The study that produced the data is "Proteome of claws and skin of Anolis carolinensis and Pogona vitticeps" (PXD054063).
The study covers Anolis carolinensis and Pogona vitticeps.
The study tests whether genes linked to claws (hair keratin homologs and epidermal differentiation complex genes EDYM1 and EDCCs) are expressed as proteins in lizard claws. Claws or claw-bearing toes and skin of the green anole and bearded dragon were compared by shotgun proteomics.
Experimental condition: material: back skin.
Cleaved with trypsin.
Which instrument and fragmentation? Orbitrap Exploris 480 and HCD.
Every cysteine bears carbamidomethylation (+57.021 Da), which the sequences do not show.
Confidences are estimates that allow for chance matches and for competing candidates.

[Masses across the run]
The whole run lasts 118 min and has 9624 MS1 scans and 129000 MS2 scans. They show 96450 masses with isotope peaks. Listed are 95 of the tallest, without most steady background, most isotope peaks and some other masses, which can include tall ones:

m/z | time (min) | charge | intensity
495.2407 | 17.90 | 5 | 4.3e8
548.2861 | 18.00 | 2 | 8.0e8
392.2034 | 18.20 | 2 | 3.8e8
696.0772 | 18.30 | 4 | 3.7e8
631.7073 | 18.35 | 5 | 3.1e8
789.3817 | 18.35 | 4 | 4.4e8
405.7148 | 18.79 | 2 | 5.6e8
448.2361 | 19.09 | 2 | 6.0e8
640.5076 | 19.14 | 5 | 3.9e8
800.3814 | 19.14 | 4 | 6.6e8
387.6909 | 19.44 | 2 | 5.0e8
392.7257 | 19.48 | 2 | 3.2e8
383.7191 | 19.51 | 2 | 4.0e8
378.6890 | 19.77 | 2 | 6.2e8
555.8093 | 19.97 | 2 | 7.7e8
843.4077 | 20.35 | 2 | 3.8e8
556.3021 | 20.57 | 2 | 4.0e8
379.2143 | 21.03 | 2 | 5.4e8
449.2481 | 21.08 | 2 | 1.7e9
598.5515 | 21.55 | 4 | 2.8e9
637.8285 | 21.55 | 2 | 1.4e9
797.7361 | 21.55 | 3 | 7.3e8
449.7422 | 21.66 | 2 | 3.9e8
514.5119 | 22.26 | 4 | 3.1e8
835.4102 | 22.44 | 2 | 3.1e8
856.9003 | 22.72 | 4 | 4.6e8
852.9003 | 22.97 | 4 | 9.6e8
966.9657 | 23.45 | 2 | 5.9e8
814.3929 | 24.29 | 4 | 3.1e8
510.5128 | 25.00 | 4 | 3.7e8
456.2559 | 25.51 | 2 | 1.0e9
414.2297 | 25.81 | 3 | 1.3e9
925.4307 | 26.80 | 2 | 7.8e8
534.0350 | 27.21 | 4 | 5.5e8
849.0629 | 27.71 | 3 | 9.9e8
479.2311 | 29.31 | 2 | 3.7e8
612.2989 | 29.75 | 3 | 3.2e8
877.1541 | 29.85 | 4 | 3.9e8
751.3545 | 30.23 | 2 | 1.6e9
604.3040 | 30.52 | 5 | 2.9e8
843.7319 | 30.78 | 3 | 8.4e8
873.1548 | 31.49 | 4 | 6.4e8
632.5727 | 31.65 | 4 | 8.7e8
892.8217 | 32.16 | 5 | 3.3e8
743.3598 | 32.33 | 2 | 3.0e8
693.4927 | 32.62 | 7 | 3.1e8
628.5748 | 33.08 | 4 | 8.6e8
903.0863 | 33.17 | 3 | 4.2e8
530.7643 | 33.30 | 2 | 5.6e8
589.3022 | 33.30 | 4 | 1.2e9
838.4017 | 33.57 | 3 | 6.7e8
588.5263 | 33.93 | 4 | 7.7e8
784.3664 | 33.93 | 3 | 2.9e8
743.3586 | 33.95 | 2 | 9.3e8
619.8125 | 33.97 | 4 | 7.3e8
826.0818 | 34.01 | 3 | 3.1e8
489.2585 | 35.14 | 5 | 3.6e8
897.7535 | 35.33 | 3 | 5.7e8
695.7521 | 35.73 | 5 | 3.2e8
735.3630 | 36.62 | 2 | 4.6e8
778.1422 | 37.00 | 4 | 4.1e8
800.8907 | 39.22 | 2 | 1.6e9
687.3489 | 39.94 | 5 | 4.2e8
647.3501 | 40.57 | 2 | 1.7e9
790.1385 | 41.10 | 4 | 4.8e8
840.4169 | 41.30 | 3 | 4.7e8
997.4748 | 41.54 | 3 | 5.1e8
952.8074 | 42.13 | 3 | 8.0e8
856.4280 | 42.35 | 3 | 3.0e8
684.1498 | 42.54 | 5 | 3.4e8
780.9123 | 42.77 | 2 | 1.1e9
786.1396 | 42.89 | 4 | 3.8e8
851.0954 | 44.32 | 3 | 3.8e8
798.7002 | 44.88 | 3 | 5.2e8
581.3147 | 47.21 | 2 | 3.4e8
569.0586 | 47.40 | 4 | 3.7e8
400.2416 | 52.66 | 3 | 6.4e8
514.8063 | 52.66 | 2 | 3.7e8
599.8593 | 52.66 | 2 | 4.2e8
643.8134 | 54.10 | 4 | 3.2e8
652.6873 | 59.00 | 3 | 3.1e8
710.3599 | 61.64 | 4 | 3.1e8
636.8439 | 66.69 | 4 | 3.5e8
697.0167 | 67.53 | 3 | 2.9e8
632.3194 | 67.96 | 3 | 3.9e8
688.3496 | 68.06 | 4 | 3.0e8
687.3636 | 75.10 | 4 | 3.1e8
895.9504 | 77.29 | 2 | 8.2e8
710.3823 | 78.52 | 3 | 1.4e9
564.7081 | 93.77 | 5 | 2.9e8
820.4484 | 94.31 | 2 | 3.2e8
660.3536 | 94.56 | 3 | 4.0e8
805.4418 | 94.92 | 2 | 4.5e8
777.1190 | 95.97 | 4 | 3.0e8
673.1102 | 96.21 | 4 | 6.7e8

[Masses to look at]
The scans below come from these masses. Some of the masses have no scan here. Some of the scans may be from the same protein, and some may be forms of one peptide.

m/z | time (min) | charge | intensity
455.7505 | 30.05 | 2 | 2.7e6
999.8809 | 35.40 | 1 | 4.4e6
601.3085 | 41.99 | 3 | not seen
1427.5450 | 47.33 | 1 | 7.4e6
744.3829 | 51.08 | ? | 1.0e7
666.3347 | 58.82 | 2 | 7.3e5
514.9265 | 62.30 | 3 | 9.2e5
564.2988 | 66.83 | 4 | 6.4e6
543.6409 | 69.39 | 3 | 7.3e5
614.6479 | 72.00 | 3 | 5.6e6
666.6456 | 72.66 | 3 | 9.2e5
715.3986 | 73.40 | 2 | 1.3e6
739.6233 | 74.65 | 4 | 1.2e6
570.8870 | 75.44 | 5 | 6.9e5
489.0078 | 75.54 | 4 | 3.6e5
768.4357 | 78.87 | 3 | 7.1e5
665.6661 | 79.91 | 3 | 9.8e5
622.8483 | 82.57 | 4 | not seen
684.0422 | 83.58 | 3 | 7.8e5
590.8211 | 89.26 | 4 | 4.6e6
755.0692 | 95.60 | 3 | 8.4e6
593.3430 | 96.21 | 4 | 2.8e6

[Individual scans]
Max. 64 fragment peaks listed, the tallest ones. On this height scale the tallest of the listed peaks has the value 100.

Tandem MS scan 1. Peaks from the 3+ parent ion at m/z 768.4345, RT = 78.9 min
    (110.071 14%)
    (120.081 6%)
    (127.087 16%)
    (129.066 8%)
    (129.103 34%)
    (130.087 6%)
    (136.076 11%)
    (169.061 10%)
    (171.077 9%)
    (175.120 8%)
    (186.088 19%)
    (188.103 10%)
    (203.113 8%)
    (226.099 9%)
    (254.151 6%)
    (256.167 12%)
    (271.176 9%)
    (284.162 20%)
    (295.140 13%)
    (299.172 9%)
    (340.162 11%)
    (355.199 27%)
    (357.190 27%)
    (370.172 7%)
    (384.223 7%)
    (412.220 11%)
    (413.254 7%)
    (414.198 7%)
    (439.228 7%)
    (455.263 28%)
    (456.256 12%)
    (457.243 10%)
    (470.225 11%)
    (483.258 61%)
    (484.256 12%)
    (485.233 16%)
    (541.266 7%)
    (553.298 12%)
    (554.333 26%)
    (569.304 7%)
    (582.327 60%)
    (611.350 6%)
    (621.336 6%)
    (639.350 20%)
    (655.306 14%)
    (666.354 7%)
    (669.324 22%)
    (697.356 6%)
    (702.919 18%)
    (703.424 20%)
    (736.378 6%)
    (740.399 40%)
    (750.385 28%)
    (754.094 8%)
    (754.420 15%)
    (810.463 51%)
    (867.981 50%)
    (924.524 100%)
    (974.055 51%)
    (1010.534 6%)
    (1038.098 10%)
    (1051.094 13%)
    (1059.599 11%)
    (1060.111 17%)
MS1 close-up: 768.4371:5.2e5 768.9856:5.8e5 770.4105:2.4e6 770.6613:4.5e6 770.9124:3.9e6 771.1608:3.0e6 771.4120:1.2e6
ID: GQK(carb)VLDSGAPIRIPVGPETLGR
Conf.: 40%
Source protein: ATP synthase subunit beta (ATP5F1B, A0A6J0SV67), if the peptide is right
Labelled peaks: 175.120: y1, 702.919: y13++, 810.463: y16++, 867.981: y17++, 924.524: y18++, 974.055: y19++, 1059.599: y20++, 186.088: b2, 357.190: b3, 456.256: b4, 1051.094: y20-NH3++, 169.061: b2-NH3, 340.162: b3-NH3, 439.228: b4-NH3, 666.354: b6-H2O, 254.151: int PVG, 703.424: y13++ 13C

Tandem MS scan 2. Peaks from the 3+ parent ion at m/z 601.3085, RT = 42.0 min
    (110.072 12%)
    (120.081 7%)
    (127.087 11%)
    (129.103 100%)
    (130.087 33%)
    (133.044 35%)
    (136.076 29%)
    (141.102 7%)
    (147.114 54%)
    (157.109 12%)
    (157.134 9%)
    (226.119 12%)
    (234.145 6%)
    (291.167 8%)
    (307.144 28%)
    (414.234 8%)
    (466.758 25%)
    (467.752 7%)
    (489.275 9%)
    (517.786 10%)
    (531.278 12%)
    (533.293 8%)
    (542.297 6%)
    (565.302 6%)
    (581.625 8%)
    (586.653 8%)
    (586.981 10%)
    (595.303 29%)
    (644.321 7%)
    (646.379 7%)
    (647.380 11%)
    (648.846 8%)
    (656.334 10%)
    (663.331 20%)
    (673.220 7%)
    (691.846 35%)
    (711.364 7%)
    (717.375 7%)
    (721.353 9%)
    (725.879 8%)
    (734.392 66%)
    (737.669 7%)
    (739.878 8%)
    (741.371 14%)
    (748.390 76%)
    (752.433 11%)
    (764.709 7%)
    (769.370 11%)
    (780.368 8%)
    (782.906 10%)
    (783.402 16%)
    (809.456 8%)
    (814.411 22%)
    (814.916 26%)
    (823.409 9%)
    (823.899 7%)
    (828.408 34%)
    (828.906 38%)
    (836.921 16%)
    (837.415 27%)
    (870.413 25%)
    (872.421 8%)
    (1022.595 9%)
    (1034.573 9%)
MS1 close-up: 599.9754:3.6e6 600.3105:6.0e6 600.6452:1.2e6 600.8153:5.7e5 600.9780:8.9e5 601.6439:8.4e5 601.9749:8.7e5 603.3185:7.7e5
ID: RPWTAEELRGEGLCK
Conf.: 99%
Source protein: peptidylprolyl isomerase (FKBP3, A0ABM5FCD0)
Labelled peaks: 147.114: y1, 307.144: y2, 466.758: y8++, 531.278: y9++, 823.409: y14++, 741.371: b6, 870.413: b7, 663.331: b11++, 691.846: b12++, 748.390: b13++, 828.408: b14++, 129.103: y1-H2O, 130.087: y1-NH3, 814.411: y14-H2O++, 739.878: b13-NH3++, 595.303: prec-H2O+++, 133.044: imm(C(cam)), 814.916: y14-H2O++ 13C, 828.906: b14++ 13C

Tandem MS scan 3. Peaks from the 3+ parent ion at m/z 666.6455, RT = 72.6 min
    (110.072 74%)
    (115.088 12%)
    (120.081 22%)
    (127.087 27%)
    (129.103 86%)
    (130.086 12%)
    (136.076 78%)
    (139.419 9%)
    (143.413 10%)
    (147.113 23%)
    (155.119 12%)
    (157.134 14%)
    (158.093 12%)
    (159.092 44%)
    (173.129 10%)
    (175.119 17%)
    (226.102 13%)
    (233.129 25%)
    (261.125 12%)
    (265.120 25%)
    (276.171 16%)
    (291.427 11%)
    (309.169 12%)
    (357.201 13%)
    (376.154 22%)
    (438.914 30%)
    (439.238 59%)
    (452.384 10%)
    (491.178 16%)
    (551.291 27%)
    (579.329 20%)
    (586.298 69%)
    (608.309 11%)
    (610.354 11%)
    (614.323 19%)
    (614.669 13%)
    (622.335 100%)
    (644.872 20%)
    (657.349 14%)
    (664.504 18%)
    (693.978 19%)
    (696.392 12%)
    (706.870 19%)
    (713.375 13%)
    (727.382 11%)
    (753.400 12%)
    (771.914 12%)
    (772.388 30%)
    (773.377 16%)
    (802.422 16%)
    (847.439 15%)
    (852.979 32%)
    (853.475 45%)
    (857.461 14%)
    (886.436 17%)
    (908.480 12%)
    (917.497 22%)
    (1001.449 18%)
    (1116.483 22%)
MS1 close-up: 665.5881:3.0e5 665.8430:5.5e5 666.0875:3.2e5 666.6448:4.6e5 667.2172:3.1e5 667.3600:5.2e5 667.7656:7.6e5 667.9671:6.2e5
ID: HK(carb)ELAPYDDNWFYTR
Conf.: 85%
Source protein: Small ribosomal subunit protein eS19 (RPS19, A0A6J0VF15)
Labelled peaks: 175.119: y1, 276.171: y2, 439.238: y3, 586.298: y4, 772.388: y5, 886.436: y6, 1001.449: y7, 1116.483: y8, 309.169: b2, 551.291: b4, 622.335: b5, 158.093: y1-NH3, 233.129: int PY-CO, 261.125: int PY, 265.120: int YT, 376.154: int PYD, 491.178: int PYDD, 110.072: imm(H), 120.081: imm(F), 136.076: imm(Y), 159.092: imm(W)

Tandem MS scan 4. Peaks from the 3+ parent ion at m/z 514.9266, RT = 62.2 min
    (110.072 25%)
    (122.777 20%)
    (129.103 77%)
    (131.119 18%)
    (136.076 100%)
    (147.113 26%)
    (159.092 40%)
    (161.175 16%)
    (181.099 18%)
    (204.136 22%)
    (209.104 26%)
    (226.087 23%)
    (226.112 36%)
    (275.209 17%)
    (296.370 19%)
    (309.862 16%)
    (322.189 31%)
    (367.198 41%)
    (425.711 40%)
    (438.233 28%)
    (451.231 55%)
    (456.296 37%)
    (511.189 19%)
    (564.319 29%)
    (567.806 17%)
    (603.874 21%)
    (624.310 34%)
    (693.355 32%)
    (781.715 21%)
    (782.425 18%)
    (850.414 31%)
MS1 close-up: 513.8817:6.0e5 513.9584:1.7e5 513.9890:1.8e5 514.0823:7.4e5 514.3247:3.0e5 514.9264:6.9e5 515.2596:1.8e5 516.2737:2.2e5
ID: AHLEIEPEWAYGK
Conf.: 99%
Source protein: peptidylprolyl isomerase (FKBP3, A0ABM5FCD0)
Labelled peaks: 147.113: y1, 204.136: y2, 367.198: y3, 438.233: y4, 624.310: y5, 850.414: y7, 425.711: y7++, 209.104: b2, 322.189: b3, 451.231: b4, 564.319: b5, 693.355: b6, 129.103: y1-H2O, 110.072: imm(H), 136.076: imm(Y), 159.092: imm(W)

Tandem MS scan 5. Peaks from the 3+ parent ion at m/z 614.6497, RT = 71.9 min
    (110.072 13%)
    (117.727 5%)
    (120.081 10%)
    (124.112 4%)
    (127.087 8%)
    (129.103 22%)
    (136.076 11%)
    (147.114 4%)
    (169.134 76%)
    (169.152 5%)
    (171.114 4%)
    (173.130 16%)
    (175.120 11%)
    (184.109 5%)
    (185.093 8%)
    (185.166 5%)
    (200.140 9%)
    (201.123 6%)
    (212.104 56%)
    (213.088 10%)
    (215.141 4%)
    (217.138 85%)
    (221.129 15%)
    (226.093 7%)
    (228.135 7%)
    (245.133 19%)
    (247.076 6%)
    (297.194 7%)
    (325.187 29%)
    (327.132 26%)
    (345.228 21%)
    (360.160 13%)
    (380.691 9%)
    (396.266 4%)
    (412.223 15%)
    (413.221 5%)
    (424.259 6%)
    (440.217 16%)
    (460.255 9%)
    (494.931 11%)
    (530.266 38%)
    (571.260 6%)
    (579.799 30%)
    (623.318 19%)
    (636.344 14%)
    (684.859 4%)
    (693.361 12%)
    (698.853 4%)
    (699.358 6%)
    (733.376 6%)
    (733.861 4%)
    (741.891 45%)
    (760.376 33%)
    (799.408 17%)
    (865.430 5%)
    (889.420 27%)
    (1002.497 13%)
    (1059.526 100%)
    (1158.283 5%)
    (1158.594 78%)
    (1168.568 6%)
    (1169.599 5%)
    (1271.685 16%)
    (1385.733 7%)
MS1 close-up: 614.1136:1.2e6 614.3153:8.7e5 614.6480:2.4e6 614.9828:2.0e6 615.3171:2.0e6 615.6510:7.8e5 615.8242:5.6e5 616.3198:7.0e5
ID: IMDPNIVGLEHYDVAR
Conf.: 99%
Source protein: ATP synthase subunit beta (ATP5F1B, A0A6J0SV67)
Labelled peaks: 175.120: y1, 345.228: y3, 460.255: y4, 623.318: y5, 760.376: y6, 380.691: y6++, 889.420: y7, 1002.497: y8, 1059.526: y9, 530.266: y9++, 1158.594: y10, 579.799: y10++, 1271.685: y11, 636.344: y11++, 1385.733: y12, 693.361: y12++, 741.891: y13++, 494.931: y13+++, 799.408: y14++, 245.133: b2, 360.160: b3, 571.260: b5, 733.376: y13-NH3++, 217.138: a2, 171.114: int GL, 184.109: int PN-CO, 185.093: int DP-CO, 200.140: int NI-CO, 212.104: int PN, 213.088: int DP, 228.135: int NI, 247.076: int MD, 325.187: int PNI, 327.132: int DPN, 424.259: int PNIV, 440.217: int DPNI, 110.072: imm(H), 136.076: imm(Y)

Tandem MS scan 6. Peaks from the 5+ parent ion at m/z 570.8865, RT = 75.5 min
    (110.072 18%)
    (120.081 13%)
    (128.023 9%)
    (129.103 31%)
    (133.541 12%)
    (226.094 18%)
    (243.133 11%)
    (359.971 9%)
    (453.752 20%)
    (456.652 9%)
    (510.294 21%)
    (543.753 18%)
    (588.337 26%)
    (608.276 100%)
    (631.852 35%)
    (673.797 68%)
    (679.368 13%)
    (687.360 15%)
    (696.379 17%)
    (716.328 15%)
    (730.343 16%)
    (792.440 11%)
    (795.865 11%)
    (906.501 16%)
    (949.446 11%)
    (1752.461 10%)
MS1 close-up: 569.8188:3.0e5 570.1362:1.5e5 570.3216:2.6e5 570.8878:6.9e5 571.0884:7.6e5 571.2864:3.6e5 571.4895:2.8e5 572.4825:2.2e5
ID: TREGNDLYHEMIESGVINLKDTTSK
Conf.: 90%
Source protein: ATP synthase subunit beta (ATP5F1B, A0A6J0SV67)
Labelled peaks: 679.368: y6, 792.440: y7, 906.501: y8, 453.752: y8++, 510.294: y9++, 588.337: y11++, 631.852: y12++, 696.379: y13++, 949.446: b8, 543.753: b9++, 608.276: b10++, 673.797: b11++, 730.343: b12++, 129.103: y1-H2O, 687.360: y13-H2O++, 110.072: imm(H)

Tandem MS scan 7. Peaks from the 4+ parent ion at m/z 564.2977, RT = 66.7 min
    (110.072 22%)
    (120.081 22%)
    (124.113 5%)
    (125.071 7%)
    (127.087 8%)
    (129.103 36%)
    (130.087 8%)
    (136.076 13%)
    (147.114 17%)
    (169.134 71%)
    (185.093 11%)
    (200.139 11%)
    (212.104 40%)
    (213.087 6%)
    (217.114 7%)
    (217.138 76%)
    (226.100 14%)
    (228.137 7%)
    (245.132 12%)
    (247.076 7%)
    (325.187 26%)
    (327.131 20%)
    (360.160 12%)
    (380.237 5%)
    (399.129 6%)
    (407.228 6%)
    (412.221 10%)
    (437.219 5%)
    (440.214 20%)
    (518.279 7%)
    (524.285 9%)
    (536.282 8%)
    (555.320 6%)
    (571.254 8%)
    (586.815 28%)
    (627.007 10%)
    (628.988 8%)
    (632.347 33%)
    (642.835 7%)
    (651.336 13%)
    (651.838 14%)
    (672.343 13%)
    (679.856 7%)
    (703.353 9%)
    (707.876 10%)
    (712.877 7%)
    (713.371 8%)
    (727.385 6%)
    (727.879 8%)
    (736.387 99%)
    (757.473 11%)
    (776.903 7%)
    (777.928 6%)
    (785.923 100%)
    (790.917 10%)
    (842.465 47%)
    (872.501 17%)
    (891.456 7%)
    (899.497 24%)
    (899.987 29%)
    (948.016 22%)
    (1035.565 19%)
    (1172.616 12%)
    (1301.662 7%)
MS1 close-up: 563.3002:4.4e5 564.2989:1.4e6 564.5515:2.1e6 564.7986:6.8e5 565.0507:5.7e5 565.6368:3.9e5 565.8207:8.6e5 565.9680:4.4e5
Against scan 5, the neutral mass is about 412.23 Da heavier. Recurring here: scan 5's b2, b3 and b5. Shifted by that mass, divided by the ion's charge: scan 5's y3 to 757.473 (y7 here), y4 to 872.501 (y8 here), y5 to 1035.565 (y9 here), y6 to 1172.616 (y10 here), y6++ to 586.815 (y10++ here).
ID: IMDPNIVGLEHYDVARGVQK
Conf.: 99%
Source protein: ATP synthase subunit beta (ATP5F1B, A0A6J0SV67)
Labelled peaks: 147.114: y1, 757.473: y7, 872.501: y8, 1035.565: y9, 518.279: y9++, 1172.616: y10, 586.815: y10++, 1301.662: y11, 651.336: y11++, 707.876: y12++, 736.387: y13++, 785.923: y14++, 524.285: y14+++, 842.465: y15++, 899.497: y16++, 948.016: y17++, 632.347: y17+++, 245.132: b2, 360.160: b3, 571.254: b5, 703.353: b19+++, 129.103: y1-H2O, 130.087: y1-NH3, 727.385: y13-H2O++, 727.879: y13-NH3++, 217.138: a2, 185.093: int DP-CO, 200.139: int NI-CO, 212.104: int PN, 213.087: int DP, 228.137: int NI, 247.076: int MD, 325.187: int PNI, 327.131: int DPN, 437.219: int GLEH, 440.214: int DPNI, 110.072: imm(H), 136.076: imm(Y), 651.838: y11++ 13C

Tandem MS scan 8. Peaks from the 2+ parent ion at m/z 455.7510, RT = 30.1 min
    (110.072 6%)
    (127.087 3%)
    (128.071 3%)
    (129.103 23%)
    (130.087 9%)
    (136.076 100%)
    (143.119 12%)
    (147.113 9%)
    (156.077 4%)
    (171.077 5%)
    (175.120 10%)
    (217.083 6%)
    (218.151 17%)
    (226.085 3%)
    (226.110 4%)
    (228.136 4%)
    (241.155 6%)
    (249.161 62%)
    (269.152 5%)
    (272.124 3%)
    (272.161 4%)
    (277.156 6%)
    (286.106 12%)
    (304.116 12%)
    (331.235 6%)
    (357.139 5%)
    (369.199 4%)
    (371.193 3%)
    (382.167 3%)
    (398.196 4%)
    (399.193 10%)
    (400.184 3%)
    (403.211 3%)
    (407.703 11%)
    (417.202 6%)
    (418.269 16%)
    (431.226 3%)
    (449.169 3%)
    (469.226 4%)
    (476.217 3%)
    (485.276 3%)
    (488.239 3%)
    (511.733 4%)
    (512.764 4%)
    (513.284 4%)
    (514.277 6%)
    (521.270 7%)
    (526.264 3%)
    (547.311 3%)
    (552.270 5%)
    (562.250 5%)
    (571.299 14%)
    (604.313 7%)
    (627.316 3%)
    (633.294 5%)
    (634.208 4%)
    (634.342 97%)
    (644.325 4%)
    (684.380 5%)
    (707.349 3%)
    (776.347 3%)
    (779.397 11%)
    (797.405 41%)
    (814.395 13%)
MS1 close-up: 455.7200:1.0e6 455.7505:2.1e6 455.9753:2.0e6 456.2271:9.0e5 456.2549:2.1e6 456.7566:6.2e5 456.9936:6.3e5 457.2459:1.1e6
ID: LYSESLAK
Conf.: 99%
Source protein: Rab GDP dissociation inhibitor (GDI2, A0ABM5GLL2)
Labelled peaks: 147.113: y1, 218.151: y2, 331.235: y3, 418.269: y4, 547.311: y5, 634.342: y6, 797.405: y7, 277.156: b2, 129.103: y1-H2O, 130.087: y1-NH3, 779.397: y7-H2O, 562.250: b5-H2O, 249.161: a2, 217.083: int SE, 272.161: int SLA, 286.106: int SES-H2O, 304.116: int SES, 417.202: int SESL, 136.076: imm(Y)

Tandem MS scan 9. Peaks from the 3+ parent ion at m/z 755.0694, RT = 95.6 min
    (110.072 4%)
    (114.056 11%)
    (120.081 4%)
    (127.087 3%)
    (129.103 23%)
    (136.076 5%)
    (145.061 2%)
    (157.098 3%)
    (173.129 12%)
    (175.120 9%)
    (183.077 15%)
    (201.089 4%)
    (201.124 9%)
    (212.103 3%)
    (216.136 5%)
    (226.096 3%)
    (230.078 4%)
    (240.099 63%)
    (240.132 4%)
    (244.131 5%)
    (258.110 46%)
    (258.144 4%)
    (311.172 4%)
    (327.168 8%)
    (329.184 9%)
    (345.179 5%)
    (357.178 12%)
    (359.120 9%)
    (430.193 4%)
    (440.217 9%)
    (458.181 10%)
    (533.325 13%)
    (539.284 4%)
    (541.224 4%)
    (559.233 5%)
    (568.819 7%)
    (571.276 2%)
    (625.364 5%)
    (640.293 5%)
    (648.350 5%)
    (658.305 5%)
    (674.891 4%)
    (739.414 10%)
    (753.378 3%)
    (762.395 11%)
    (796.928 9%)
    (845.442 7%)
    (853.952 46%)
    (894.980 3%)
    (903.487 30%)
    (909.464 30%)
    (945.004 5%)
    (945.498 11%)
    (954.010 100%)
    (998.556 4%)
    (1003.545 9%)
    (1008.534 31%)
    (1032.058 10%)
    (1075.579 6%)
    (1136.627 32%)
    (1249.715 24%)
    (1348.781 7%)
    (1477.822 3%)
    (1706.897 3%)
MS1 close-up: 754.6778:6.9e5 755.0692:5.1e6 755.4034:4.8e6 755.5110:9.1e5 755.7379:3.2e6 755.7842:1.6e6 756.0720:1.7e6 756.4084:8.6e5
ID: (ac)-ASGVTVNDEVIKVFNDMKVR
Conf.: 99%
Source protein: Cofilin-2 isoform X1 (CFL2, A0A6J0V8T1)
Labelled peaks: 175.120: y1, 533.325: y4, 648.350: y5, 762.395: y6, 909.464: y7, 1008.534: y8, 1136.627: y9, 568.819: y9++, 1249.715: y10, 625.364: y10++, 1348.781: y11, 674.891: y11++, 1477.822: y12, 739.414: y12++, 796.928: y13++, 1706.897: y14, 853.952: y14++, 903.487: y15++, 954.010: y16++, 1003.545: y17++, 1032.058: y18++, 1075.579: y19++, 114.056: b1, 201.089: b2, 258.110: b3, 357.178: b4, 845.442: y14-NH3++, 894.980: y15-NH3++, 945.004: y16-H2O++, 945.498: y16-NH3++, 183.077: b2-H2O, 240.099: b3-H2O, 440.217: b5-H2O, 539.284: b6-H2O, 329.184: a4, 129.103: int GV-CO, 145.061: int SG, 157.098: int GV, 173.129: int VT-CO, 201.124: int VT, 230.078: int ND, 244.131: int SGV, 258.144: int GVT, 345.179: int SGVT, 359.120: int NDE, 430.193: int TVND, 120.081: imm(F)

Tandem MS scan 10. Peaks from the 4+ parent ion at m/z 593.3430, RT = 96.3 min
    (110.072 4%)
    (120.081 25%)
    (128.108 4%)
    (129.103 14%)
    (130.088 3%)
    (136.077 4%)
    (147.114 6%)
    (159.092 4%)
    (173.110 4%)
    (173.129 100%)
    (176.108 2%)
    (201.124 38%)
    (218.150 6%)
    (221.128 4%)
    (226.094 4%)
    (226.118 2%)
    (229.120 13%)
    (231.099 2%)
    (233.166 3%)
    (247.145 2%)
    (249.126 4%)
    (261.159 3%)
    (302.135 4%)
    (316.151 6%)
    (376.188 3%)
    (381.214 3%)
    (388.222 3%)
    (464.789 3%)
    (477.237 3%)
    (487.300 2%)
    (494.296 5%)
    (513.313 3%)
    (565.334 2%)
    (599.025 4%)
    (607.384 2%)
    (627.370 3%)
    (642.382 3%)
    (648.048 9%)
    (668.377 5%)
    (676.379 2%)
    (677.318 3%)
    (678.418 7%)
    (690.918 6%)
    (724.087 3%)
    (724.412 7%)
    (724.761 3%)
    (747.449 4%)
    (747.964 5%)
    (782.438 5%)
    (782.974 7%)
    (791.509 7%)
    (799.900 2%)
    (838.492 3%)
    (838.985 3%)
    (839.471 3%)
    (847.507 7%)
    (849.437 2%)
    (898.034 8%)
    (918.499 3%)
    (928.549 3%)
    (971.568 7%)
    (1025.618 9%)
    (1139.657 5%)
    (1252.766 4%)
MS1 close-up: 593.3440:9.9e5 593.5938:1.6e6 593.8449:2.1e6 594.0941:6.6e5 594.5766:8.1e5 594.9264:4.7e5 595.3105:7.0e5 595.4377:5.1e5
ID: SIDLFTEAIKLNPHLAILYAK
Conf.: 99%
Source protein: Hsc70-interacting protein (ST13, A0A6J0T800)
Labelled peaks: 147.114: y1, 218.150: y2, 381.214: y3, 494.296: y4, 607.384: y5, 678.418: y6, 791.509: y7, 928.549: y8, 464.789: y8++, 1025.618: y9, 513.313: y9++, 1139.657: y10, 1252.766: y11, 690.918: y12++, 782.974: y14++, 847.507: y15++, 565.334: y15+++, 898.034: y16++, 599.025: y16+++, 971.568: y17++, 648.048: y17+++, 724.087: y19+++, 201.124: b2, 316.151: b3, 129.103: y1-H2O, 130.088: y1-NH3, 838.492: y15-H2O++, 838.985: y15-NH3++, 173.129: a2, 221.128: int FT-CO, 229.120: int ID, 231.099: int TE, 233.166: int LF-CO, 249.126: int FT, 261.159: int LF, 302.135: int TEA, 376.188: int DLF, 477.237: int DLFT, 110.072: imm(H), 120.081: imm(F), 136.077: imm(Y)

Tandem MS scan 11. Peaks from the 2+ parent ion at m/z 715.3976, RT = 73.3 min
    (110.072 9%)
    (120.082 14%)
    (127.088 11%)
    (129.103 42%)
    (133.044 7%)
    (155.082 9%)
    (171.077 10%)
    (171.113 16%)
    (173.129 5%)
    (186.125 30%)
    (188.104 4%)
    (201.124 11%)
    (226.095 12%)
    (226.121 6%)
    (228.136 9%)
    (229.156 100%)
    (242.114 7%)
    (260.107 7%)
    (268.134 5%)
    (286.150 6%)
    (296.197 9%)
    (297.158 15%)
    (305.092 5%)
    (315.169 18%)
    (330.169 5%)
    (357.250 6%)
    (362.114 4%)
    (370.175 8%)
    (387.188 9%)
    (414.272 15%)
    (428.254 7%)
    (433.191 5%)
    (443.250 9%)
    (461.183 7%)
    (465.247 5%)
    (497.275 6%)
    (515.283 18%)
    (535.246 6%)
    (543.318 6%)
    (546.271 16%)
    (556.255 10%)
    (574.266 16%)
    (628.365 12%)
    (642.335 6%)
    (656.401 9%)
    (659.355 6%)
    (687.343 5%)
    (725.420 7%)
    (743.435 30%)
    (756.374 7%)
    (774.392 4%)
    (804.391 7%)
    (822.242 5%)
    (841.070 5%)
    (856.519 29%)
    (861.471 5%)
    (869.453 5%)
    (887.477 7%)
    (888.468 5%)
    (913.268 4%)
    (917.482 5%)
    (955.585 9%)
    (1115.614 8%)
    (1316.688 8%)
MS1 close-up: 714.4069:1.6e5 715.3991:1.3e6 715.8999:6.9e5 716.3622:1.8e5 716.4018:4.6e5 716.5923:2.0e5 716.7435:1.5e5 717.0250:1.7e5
ID: LGGSCVISLEGKPL
Conf.: 99%
Source protein: a variant or close relative of Cofilin-2 isoform X1 (CFL2, A0A6J0V8T1)
Labelled peaks: 229.156: y2, 357.250: y3, 414.272: y4, 543.318: y5, 656.401: y6, 743.435: y7, 856.519: y8, 955.585: y9, 1115.614: y10, 1316.688: y13, 171.113: b2, 228.136: b3, 315.169: b4, 574.266: b6, 687.343: b7, 774.392: b8, 887.477: b9, 725.420: y7-H2O, 297.158: b4-H2O, 556.255: b6-H2O, 756.374: b8-H2O, 869.453: b9-H2O, 546.271: a6, 659.355: a7, 173.129: int IS-CO, 186.125: int GK, 201.124: int IS, 260.107: int CV, 305.092: int GSC, 330.169: int SLE, 362.114: int GGSC, 387.188: int SLEG, 428.254: int LEGK, 443.250: int ISLE, 133.044: imm(C(cam))

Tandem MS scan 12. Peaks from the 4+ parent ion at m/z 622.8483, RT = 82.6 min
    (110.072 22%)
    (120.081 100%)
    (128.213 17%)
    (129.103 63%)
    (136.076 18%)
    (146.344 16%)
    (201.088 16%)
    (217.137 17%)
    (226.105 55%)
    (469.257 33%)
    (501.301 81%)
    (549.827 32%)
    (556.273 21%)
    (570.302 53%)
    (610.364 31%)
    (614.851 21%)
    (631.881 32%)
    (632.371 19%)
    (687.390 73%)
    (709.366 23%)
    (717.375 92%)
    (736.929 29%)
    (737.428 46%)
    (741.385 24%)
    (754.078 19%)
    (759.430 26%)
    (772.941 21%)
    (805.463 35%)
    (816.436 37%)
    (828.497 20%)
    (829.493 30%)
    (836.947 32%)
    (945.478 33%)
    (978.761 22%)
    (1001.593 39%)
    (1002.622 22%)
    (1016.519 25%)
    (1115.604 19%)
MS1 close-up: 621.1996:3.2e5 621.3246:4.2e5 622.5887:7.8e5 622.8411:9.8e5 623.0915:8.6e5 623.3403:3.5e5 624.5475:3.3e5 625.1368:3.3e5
ID: KIQRFLSQPFQVAEVFTGHAGK
Conf.: 90%
Source protein: ATP synthase subunit beta (ATP5F1B, A0A6J0SV67)
Labelled peaks: 469.257: y5, 570.302: y6, 717.375: y7, 816.436: y8, 945.478: y9, 1016.519: y10, 1115.604: y11, 1001.593: b8, 501.301: b8++, 549.827: b9++, 687.390: b11++, 736.929: b12++, 836.947: b14++, 129.103: y1-H2O, 614.851: b10-NH3++, 201.088: int AE, 110.072: imm(H), 120.081: imm(F), 737.428: b12++ 13C

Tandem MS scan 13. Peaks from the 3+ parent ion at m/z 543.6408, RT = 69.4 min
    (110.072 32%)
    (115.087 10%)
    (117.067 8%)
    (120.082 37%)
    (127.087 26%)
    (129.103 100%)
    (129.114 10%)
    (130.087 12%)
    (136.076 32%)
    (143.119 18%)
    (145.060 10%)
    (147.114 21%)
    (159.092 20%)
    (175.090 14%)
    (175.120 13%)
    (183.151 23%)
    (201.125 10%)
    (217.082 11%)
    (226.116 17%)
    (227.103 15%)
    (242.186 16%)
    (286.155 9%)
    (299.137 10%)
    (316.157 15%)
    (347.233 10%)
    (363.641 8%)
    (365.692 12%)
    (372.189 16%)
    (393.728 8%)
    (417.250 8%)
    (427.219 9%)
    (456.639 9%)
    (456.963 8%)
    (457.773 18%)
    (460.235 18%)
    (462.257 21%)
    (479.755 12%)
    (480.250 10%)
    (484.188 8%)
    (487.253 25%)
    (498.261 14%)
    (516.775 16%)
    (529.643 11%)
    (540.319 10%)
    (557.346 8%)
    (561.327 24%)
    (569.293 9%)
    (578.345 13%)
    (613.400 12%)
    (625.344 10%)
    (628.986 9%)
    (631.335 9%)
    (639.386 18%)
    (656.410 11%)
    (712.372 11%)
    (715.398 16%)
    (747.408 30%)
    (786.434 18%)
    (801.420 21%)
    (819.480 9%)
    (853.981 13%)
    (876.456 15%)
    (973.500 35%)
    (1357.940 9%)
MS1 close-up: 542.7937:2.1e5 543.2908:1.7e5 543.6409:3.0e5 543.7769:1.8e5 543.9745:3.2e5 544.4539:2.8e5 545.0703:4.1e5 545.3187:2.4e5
ID: SGK(carb)LKVPEWVDTVK
Conf.: 45%
Other contenders: SGKLK(carb)VPEWVDTVK (prob. 35%); (carb)-SGKLKVPEWVDTVK (prob. 10%)
The peaks do not settle the modification site.
Source protein: Small ribosomal subunit protein eS19 (RPS19, A0A6J0VF15)
Labelled peaks (first sequence): 147.114: y1, 347.233: y3, 462.257: y4, 561.327: y5, 747.408: y6, 876.456: y7, 973.500: y8, 487.253: y8++, 145.060: b2, 316.157: b3, 557.346: b5, 656.410: b6, 129.103: y1-H2O, 130.087: y1-NH3, 365.692: y6-NH3++, 299.137: b3-NH3, 540.319: b5-NH3, 639.386: b6-NH3, 117.067: a2, 159.092: imm(W)

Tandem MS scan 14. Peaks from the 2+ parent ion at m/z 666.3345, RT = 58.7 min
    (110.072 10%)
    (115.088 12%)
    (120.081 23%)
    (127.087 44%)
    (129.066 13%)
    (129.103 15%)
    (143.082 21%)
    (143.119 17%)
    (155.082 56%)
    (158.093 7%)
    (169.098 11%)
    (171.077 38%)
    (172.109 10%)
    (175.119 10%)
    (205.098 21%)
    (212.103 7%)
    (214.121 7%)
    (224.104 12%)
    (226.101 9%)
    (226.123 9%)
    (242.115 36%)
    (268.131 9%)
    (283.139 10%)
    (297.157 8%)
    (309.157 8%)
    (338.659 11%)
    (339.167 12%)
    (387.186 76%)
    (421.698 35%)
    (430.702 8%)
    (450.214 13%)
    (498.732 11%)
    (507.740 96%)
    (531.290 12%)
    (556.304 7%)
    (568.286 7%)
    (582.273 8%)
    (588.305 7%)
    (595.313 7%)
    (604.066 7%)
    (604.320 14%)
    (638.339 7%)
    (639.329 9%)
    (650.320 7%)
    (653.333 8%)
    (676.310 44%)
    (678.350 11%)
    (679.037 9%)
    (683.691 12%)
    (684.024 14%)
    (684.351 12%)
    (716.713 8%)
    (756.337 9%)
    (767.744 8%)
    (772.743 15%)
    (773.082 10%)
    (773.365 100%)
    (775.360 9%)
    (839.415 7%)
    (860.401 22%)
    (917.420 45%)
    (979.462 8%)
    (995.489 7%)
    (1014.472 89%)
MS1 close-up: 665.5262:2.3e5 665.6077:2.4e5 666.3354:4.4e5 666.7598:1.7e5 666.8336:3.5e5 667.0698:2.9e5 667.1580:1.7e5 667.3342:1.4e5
ID: FGLPGSPPESMGR
Conf.: 90%
Source protein: Rab GDP dissociation inhibitor (GDI2, A0ABM5GLL2)
Labelled peaks: 175.119: y1, 450.214: y4, 676.310: y6, 338.659: y6++, 773.365: y7, 387.186: y7++, 860.401: y8, 430.702: y8++, 917.420: y9, 1014.472: y10, 507.740: y10++, 205.098: b2, 158.093: y1-NH3, 756.337: y7-NH3, 421.698: y8-H2O++, 498.732: y10-H2O++, 127.087: int PG-CO, 155.082: int PG, 224.104: int PGS-H2O, 242.115: int PGS, 339.167: int PGSP, 120.081: imm(F)

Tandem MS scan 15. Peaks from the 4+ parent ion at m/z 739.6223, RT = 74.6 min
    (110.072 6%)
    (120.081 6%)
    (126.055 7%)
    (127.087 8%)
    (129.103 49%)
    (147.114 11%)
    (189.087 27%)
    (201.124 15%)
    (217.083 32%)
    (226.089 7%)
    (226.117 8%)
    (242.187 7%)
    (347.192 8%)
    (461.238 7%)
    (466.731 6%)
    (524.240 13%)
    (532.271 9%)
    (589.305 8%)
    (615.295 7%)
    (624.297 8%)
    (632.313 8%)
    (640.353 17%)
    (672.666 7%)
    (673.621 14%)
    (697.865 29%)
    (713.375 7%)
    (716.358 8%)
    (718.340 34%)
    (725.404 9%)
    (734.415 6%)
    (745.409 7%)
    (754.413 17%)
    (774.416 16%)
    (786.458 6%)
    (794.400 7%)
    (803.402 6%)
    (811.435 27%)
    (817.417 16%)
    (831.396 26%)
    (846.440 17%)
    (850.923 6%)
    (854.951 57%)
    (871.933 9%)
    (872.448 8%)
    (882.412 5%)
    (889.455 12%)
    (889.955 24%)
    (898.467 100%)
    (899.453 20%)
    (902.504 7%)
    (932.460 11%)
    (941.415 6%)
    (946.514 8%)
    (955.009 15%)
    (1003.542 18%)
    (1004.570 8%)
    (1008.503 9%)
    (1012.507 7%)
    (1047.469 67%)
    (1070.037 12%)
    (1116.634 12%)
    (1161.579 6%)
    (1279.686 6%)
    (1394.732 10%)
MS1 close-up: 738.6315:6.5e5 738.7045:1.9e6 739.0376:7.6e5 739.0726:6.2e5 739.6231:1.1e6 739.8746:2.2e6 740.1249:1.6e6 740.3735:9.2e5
ID: no peptide assigned

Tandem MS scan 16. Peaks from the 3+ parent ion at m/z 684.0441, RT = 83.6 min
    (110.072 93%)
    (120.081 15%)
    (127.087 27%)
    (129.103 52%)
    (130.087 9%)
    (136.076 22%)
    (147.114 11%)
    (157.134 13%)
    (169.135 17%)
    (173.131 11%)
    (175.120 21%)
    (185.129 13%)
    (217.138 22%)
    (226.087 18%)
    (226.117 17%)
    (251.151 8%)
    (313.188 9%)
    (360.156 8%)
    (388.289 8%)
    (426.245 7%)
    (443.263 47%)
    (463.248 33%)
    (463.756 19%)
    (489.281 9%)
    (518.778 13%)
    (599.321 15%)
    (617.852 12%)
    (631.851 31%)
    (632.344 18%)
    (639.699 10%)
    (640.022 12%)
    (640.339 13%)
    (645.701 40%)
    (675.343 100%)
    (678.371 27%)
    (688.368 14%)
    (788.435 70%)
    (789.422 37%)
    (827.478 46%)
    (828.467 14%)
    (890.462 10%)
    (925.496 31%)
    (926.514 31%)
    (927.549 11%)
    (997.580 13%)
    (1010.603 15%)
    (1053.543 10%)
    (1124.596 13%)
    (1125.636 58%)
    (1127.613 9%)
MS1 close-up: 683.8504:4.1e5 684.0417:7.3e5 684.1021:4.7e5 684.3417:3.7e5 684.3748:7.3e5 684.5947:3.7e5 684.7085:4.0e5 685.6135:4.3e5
ID: DTRLVLEVAQHLGENTVR
Conf.: 90%
Source protein: ATP synthase subunit beta (ATP5F1B, A0A6J0SV67)
Labelled peaks: 175.120: y1, 489.281: y4, 675.343: y6, 788.435: y7, 925.496: y8, 463.248: y8++, 1053.543: y9, 1124.596: y10, 645.701: y17+++, 827.478: b7, 926.514: b8, 997.580: b9, 1125.636: b10, 631.851: b11++, 678.371: prec-NH3+++, 251.151: int HL, 110.072: imm(H)

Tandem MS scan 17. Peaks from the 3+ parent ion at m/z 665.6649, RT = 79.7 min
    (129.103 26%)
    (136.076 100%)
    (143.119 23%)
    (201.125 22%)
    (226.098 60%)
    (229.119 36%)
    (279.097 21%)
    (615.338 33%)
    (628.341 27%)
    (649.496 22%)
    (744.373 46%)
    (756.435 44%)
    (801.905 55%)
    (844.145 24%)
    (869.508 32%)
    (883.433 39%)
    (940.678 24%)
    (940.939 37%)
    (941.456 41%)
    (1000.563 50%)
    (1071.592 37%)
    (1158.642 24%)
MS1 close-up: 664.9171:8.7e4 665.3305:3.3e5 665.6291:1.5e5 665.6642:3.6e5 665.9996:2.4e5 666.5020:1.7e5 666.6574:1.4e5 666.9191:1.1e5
ID: LDYDEEASAMLKEVQPR at M+1
Conf.: 90%
Source protein: Hsc70-interacting protein (ST13, A0A6J0T800)
Labelled peaks: 628.341: y5, 756.435: y6, 869.508: y7, 1000.563: y8, 1071.592: y9, 1158.642: y10, 615.338: y11++, 744.373: y13++, 801.905: y14++, 883.433: y15++, 940.939: y16++, 229.119: b2, 201.125: a2, 279.097: int DY, 136.076: imm(Y)

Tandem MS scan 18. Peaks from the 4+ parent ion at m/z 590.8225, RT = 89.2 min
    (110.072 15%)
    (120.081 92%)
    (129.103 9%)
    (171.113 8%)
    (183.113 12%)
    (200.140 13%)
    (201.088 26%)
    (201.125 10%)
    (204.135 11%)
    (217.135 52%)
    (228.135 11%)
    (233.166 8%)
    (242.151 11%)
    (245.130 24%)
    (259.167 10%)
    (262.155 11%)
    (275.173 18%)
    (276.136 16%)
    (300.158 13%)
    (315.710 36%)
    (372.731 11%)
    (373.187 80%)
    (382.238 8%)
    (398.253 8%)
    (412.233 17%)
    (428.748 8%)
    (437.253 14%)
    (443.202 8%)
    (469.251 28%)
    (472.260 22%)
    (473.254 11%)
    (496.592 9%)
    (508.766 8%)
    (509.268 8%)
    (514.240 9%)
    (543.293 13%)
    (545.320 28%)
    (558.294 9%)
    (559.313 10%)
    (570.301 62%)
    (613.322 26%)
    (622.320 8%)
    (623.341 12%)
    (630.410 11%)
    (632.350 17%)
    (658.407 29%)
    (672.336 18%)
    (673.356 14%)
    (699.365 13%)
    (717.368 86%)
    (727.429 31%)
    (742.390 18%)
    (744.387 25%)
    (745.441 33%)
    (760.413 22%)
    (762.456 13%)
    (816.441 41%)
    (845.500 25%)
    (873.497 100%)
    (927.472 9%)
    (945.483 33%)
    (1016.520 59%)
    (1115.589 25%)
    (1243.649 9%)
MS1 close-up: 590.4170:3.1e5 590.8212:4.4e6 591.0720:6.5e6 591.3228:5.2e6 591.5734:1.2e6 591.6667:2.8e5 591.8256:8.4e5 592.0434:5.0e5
Relative to scan 12, the neutral mass is about 128.10 Da lighter. The peaks in common include that scan's y5, y6, y7, y8, y9, y10 and y11. Shifted by that mass, divided by the ion's charge: that scan's b8 to 873.497 (b7 here), b8++ to 437.253 (b7++ here), b11++ to 623.341 (b10++ here).
ID: IQRFLSQPFQVAEVFTGHAGK
Conf.: 99%
Source protein: ATP synthase subunit beta (ATP5F1B, A0A6J0SV67)
Labelled peaks: 204.135: y2, 275.173: y3, 412.233: y4, 469.251: y5, 570.301: y6, 717.368: y7, 816.441: y8, 945.483: y9, 1016.520: y10, 508.766: y10++, 1115.589: y11, 558.294: y11++, 1243.649: y12, 622.320: y12++, 744.387: y14++, 496.592: y14+++, 242.151: b2, 398.253: b3, 545.320: b4, 658.407: b5, 745.441: b6, 873.497: b7, 437.253: b7++, 559.313: b9++, 623.341: b10++, 129.103: y1-H2O, 699.365: y7-H2O, 927.472: y9-H2O, 613.322: y12-H2O++, 727.429: b6-H2O, 630.410: a5, 845.500: a7, 171.113: int VA, 183.113: int LS-H2O, 200.140: int QV-CO, 201.088: int AE, 201.125: int LS, 217.135: int PF-CO, 228.135: int QV, 245.130: int PF, 276.136: int FQ, 300.158: int VAE, 373.187: int QPF, 443.202: int FTGH, 472.260: int PFQV, 543.293: int PFQVA, 672.336: int PFQVAE, 110.072: imm(H), 120.081: imm(F), 509.268: y10++ 13C

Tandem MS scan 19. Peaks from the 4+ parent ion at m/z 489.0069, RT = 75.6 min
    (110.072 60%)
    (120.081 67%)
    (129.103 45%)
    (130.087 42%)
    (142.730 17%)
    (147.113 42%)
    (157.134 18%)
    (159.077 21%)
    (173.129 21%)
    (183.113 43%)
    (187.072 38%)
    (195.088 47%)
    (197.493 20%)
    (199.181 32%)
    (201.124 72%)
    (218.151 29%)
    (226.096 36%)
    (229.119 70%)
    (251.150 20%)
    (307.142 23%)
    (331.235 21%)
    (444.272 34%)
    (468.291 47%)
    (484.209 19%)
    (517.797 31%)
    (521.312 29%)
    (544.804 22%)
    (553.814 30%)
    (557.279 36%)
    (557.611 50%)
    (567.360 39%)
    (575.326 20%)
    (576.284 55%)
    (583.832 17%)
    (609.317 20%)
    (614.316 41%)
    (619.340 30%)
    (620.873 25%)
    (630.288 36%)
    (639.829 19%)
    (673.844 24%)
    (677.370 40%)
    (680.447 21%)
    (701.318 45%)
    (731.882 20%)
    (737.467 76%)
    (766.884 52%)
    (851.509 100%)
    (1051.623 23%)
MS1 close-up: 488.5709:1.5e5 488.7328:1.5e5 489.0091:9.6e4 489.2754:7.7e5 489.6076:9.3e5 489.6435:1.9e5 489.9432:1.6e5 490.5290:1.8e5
ID: LLGHWEEAARDLALACK
Conf.: 99%
Source protein: Hsc70-interacting protein (ST13, A0A6J0T800)
Labelled peaks: 147.113: y1, 307.142: y2, 544.804: y10++, 609.317: y11++, 673.844: y12++, 766.884: y13++, 557.279: y14+++, 576.284: y15+++, 731.882: b13++, 129.103: y1-H2O, 130.087: y1-NH3, 199.181: a2, 110.072: imm(H), 557.611: y14+++ 13C
Probable co-eluting peptide: LDADSLNGLVHLAK, charge 3, m/z 489.27; its peaks: 218.151: y2, 229.119: b2, 331.235: y3, 567.360: y5, 680.447: y6, 737.467: y7, 851.509: y8

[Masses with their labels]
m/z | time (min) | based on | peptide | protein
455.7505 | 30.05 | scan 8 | LYSESLAK | GDI2
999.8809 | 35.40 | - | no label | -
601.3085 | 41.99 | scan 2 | RPWTAEELRGEGLCK | FKBP3
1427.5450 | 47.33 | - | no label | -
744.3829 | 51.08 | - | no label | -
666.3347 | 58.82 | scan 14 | FGLPGSPPESMGR | GDI2
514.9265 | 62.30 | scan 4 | AHLEIEPEWAYGK | FKBP3
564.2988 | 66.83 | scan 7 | IMDPNIVGLEHYDVARGVQK | ATP5F1B
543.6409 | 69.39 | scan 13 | SGK(carb)LKVPEWVDTVK (site uncertain) | RPS19
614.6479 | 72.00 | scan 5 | IMDPNIVGLEHYDVAR | ATP5F1B
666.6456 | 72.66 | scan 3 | HK(carb)ELAPYDDNWFYTR | RPS19
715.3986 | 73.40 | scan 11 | LGGSCVISLEGKPL | a variant or close relative of CFL2
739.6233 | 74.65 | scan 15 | no label | -
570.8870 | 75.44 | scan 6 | TREGNDLYHEMIESGVINLKDTTSK | ATP5F1B
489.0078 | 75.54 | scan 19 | LLGHWEEAARDLALACK | ST13
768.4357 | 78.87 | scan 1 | GQK(carb)VLDSGAPIRIPVGPETLGR (only a guess) | ATP5F1B, if the peptide is right
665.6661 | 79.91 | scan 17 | LDYDEEASAMLKEVQPR at M+1 | ST13
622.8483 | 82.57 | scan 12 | KIQRFLSQPFQVAEVFTGHAGK | ATP5F1B
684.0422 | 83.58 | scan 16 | DTRLVLEVAQHLGENTVR | ATP5F1B
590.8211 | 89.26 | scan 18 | IQRFLSQPFQVAEVFTGHAGK | ATP5F1B
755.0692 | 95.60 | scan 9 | (ac)-ASGVTVNDEVIKVFNDMKVR | CFL2
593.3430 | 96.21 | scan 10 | SIDLFTEAIKLNPHLAILYAK | ST13

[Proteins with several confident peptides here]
- Scans 2 and 4: 2 peptides of peptidylprolyl isomerase (FKBP3, A0ABM5FCD0). These scans cover residues 7-21 and 188-200 of its 224 residues.
- Scans 3 and 13: 2 peptides of Small ribosomal subunit protein eS19 (RPS19, A0A6J0VF15). These scans cover residues 25-38 and 42-56 of its 145 residues.
- Scans 5, 6, 7, 12, 16 and 18: 6 peptides of ATP synthase subunit beta (ATP5F1B, A0A6J0SV67). These scans cover residues 95-112, 243-267, 410-429 and 462-483 of its 531 residues. Scan 1 may belong here too.
- Scans 8 and 14: 2 peptides of Rab GDP dissociation inhibitor (GDI2, A0ABM5GLL2). These scans cover residues 172-184 and 327-334 of its 564 residues.
- Scans 9 and 11: 2 peptides of Cofilin-2 isoform X1 (CFL2, A0A6J0V8T1) or of its close relatives.
- Scans 10, 17 and 19: 3 peptides of Hsc70-interacting protein (ST13, A0A6J0T800). These scans cover residues 132-152 and 193-226 of its 362 residues.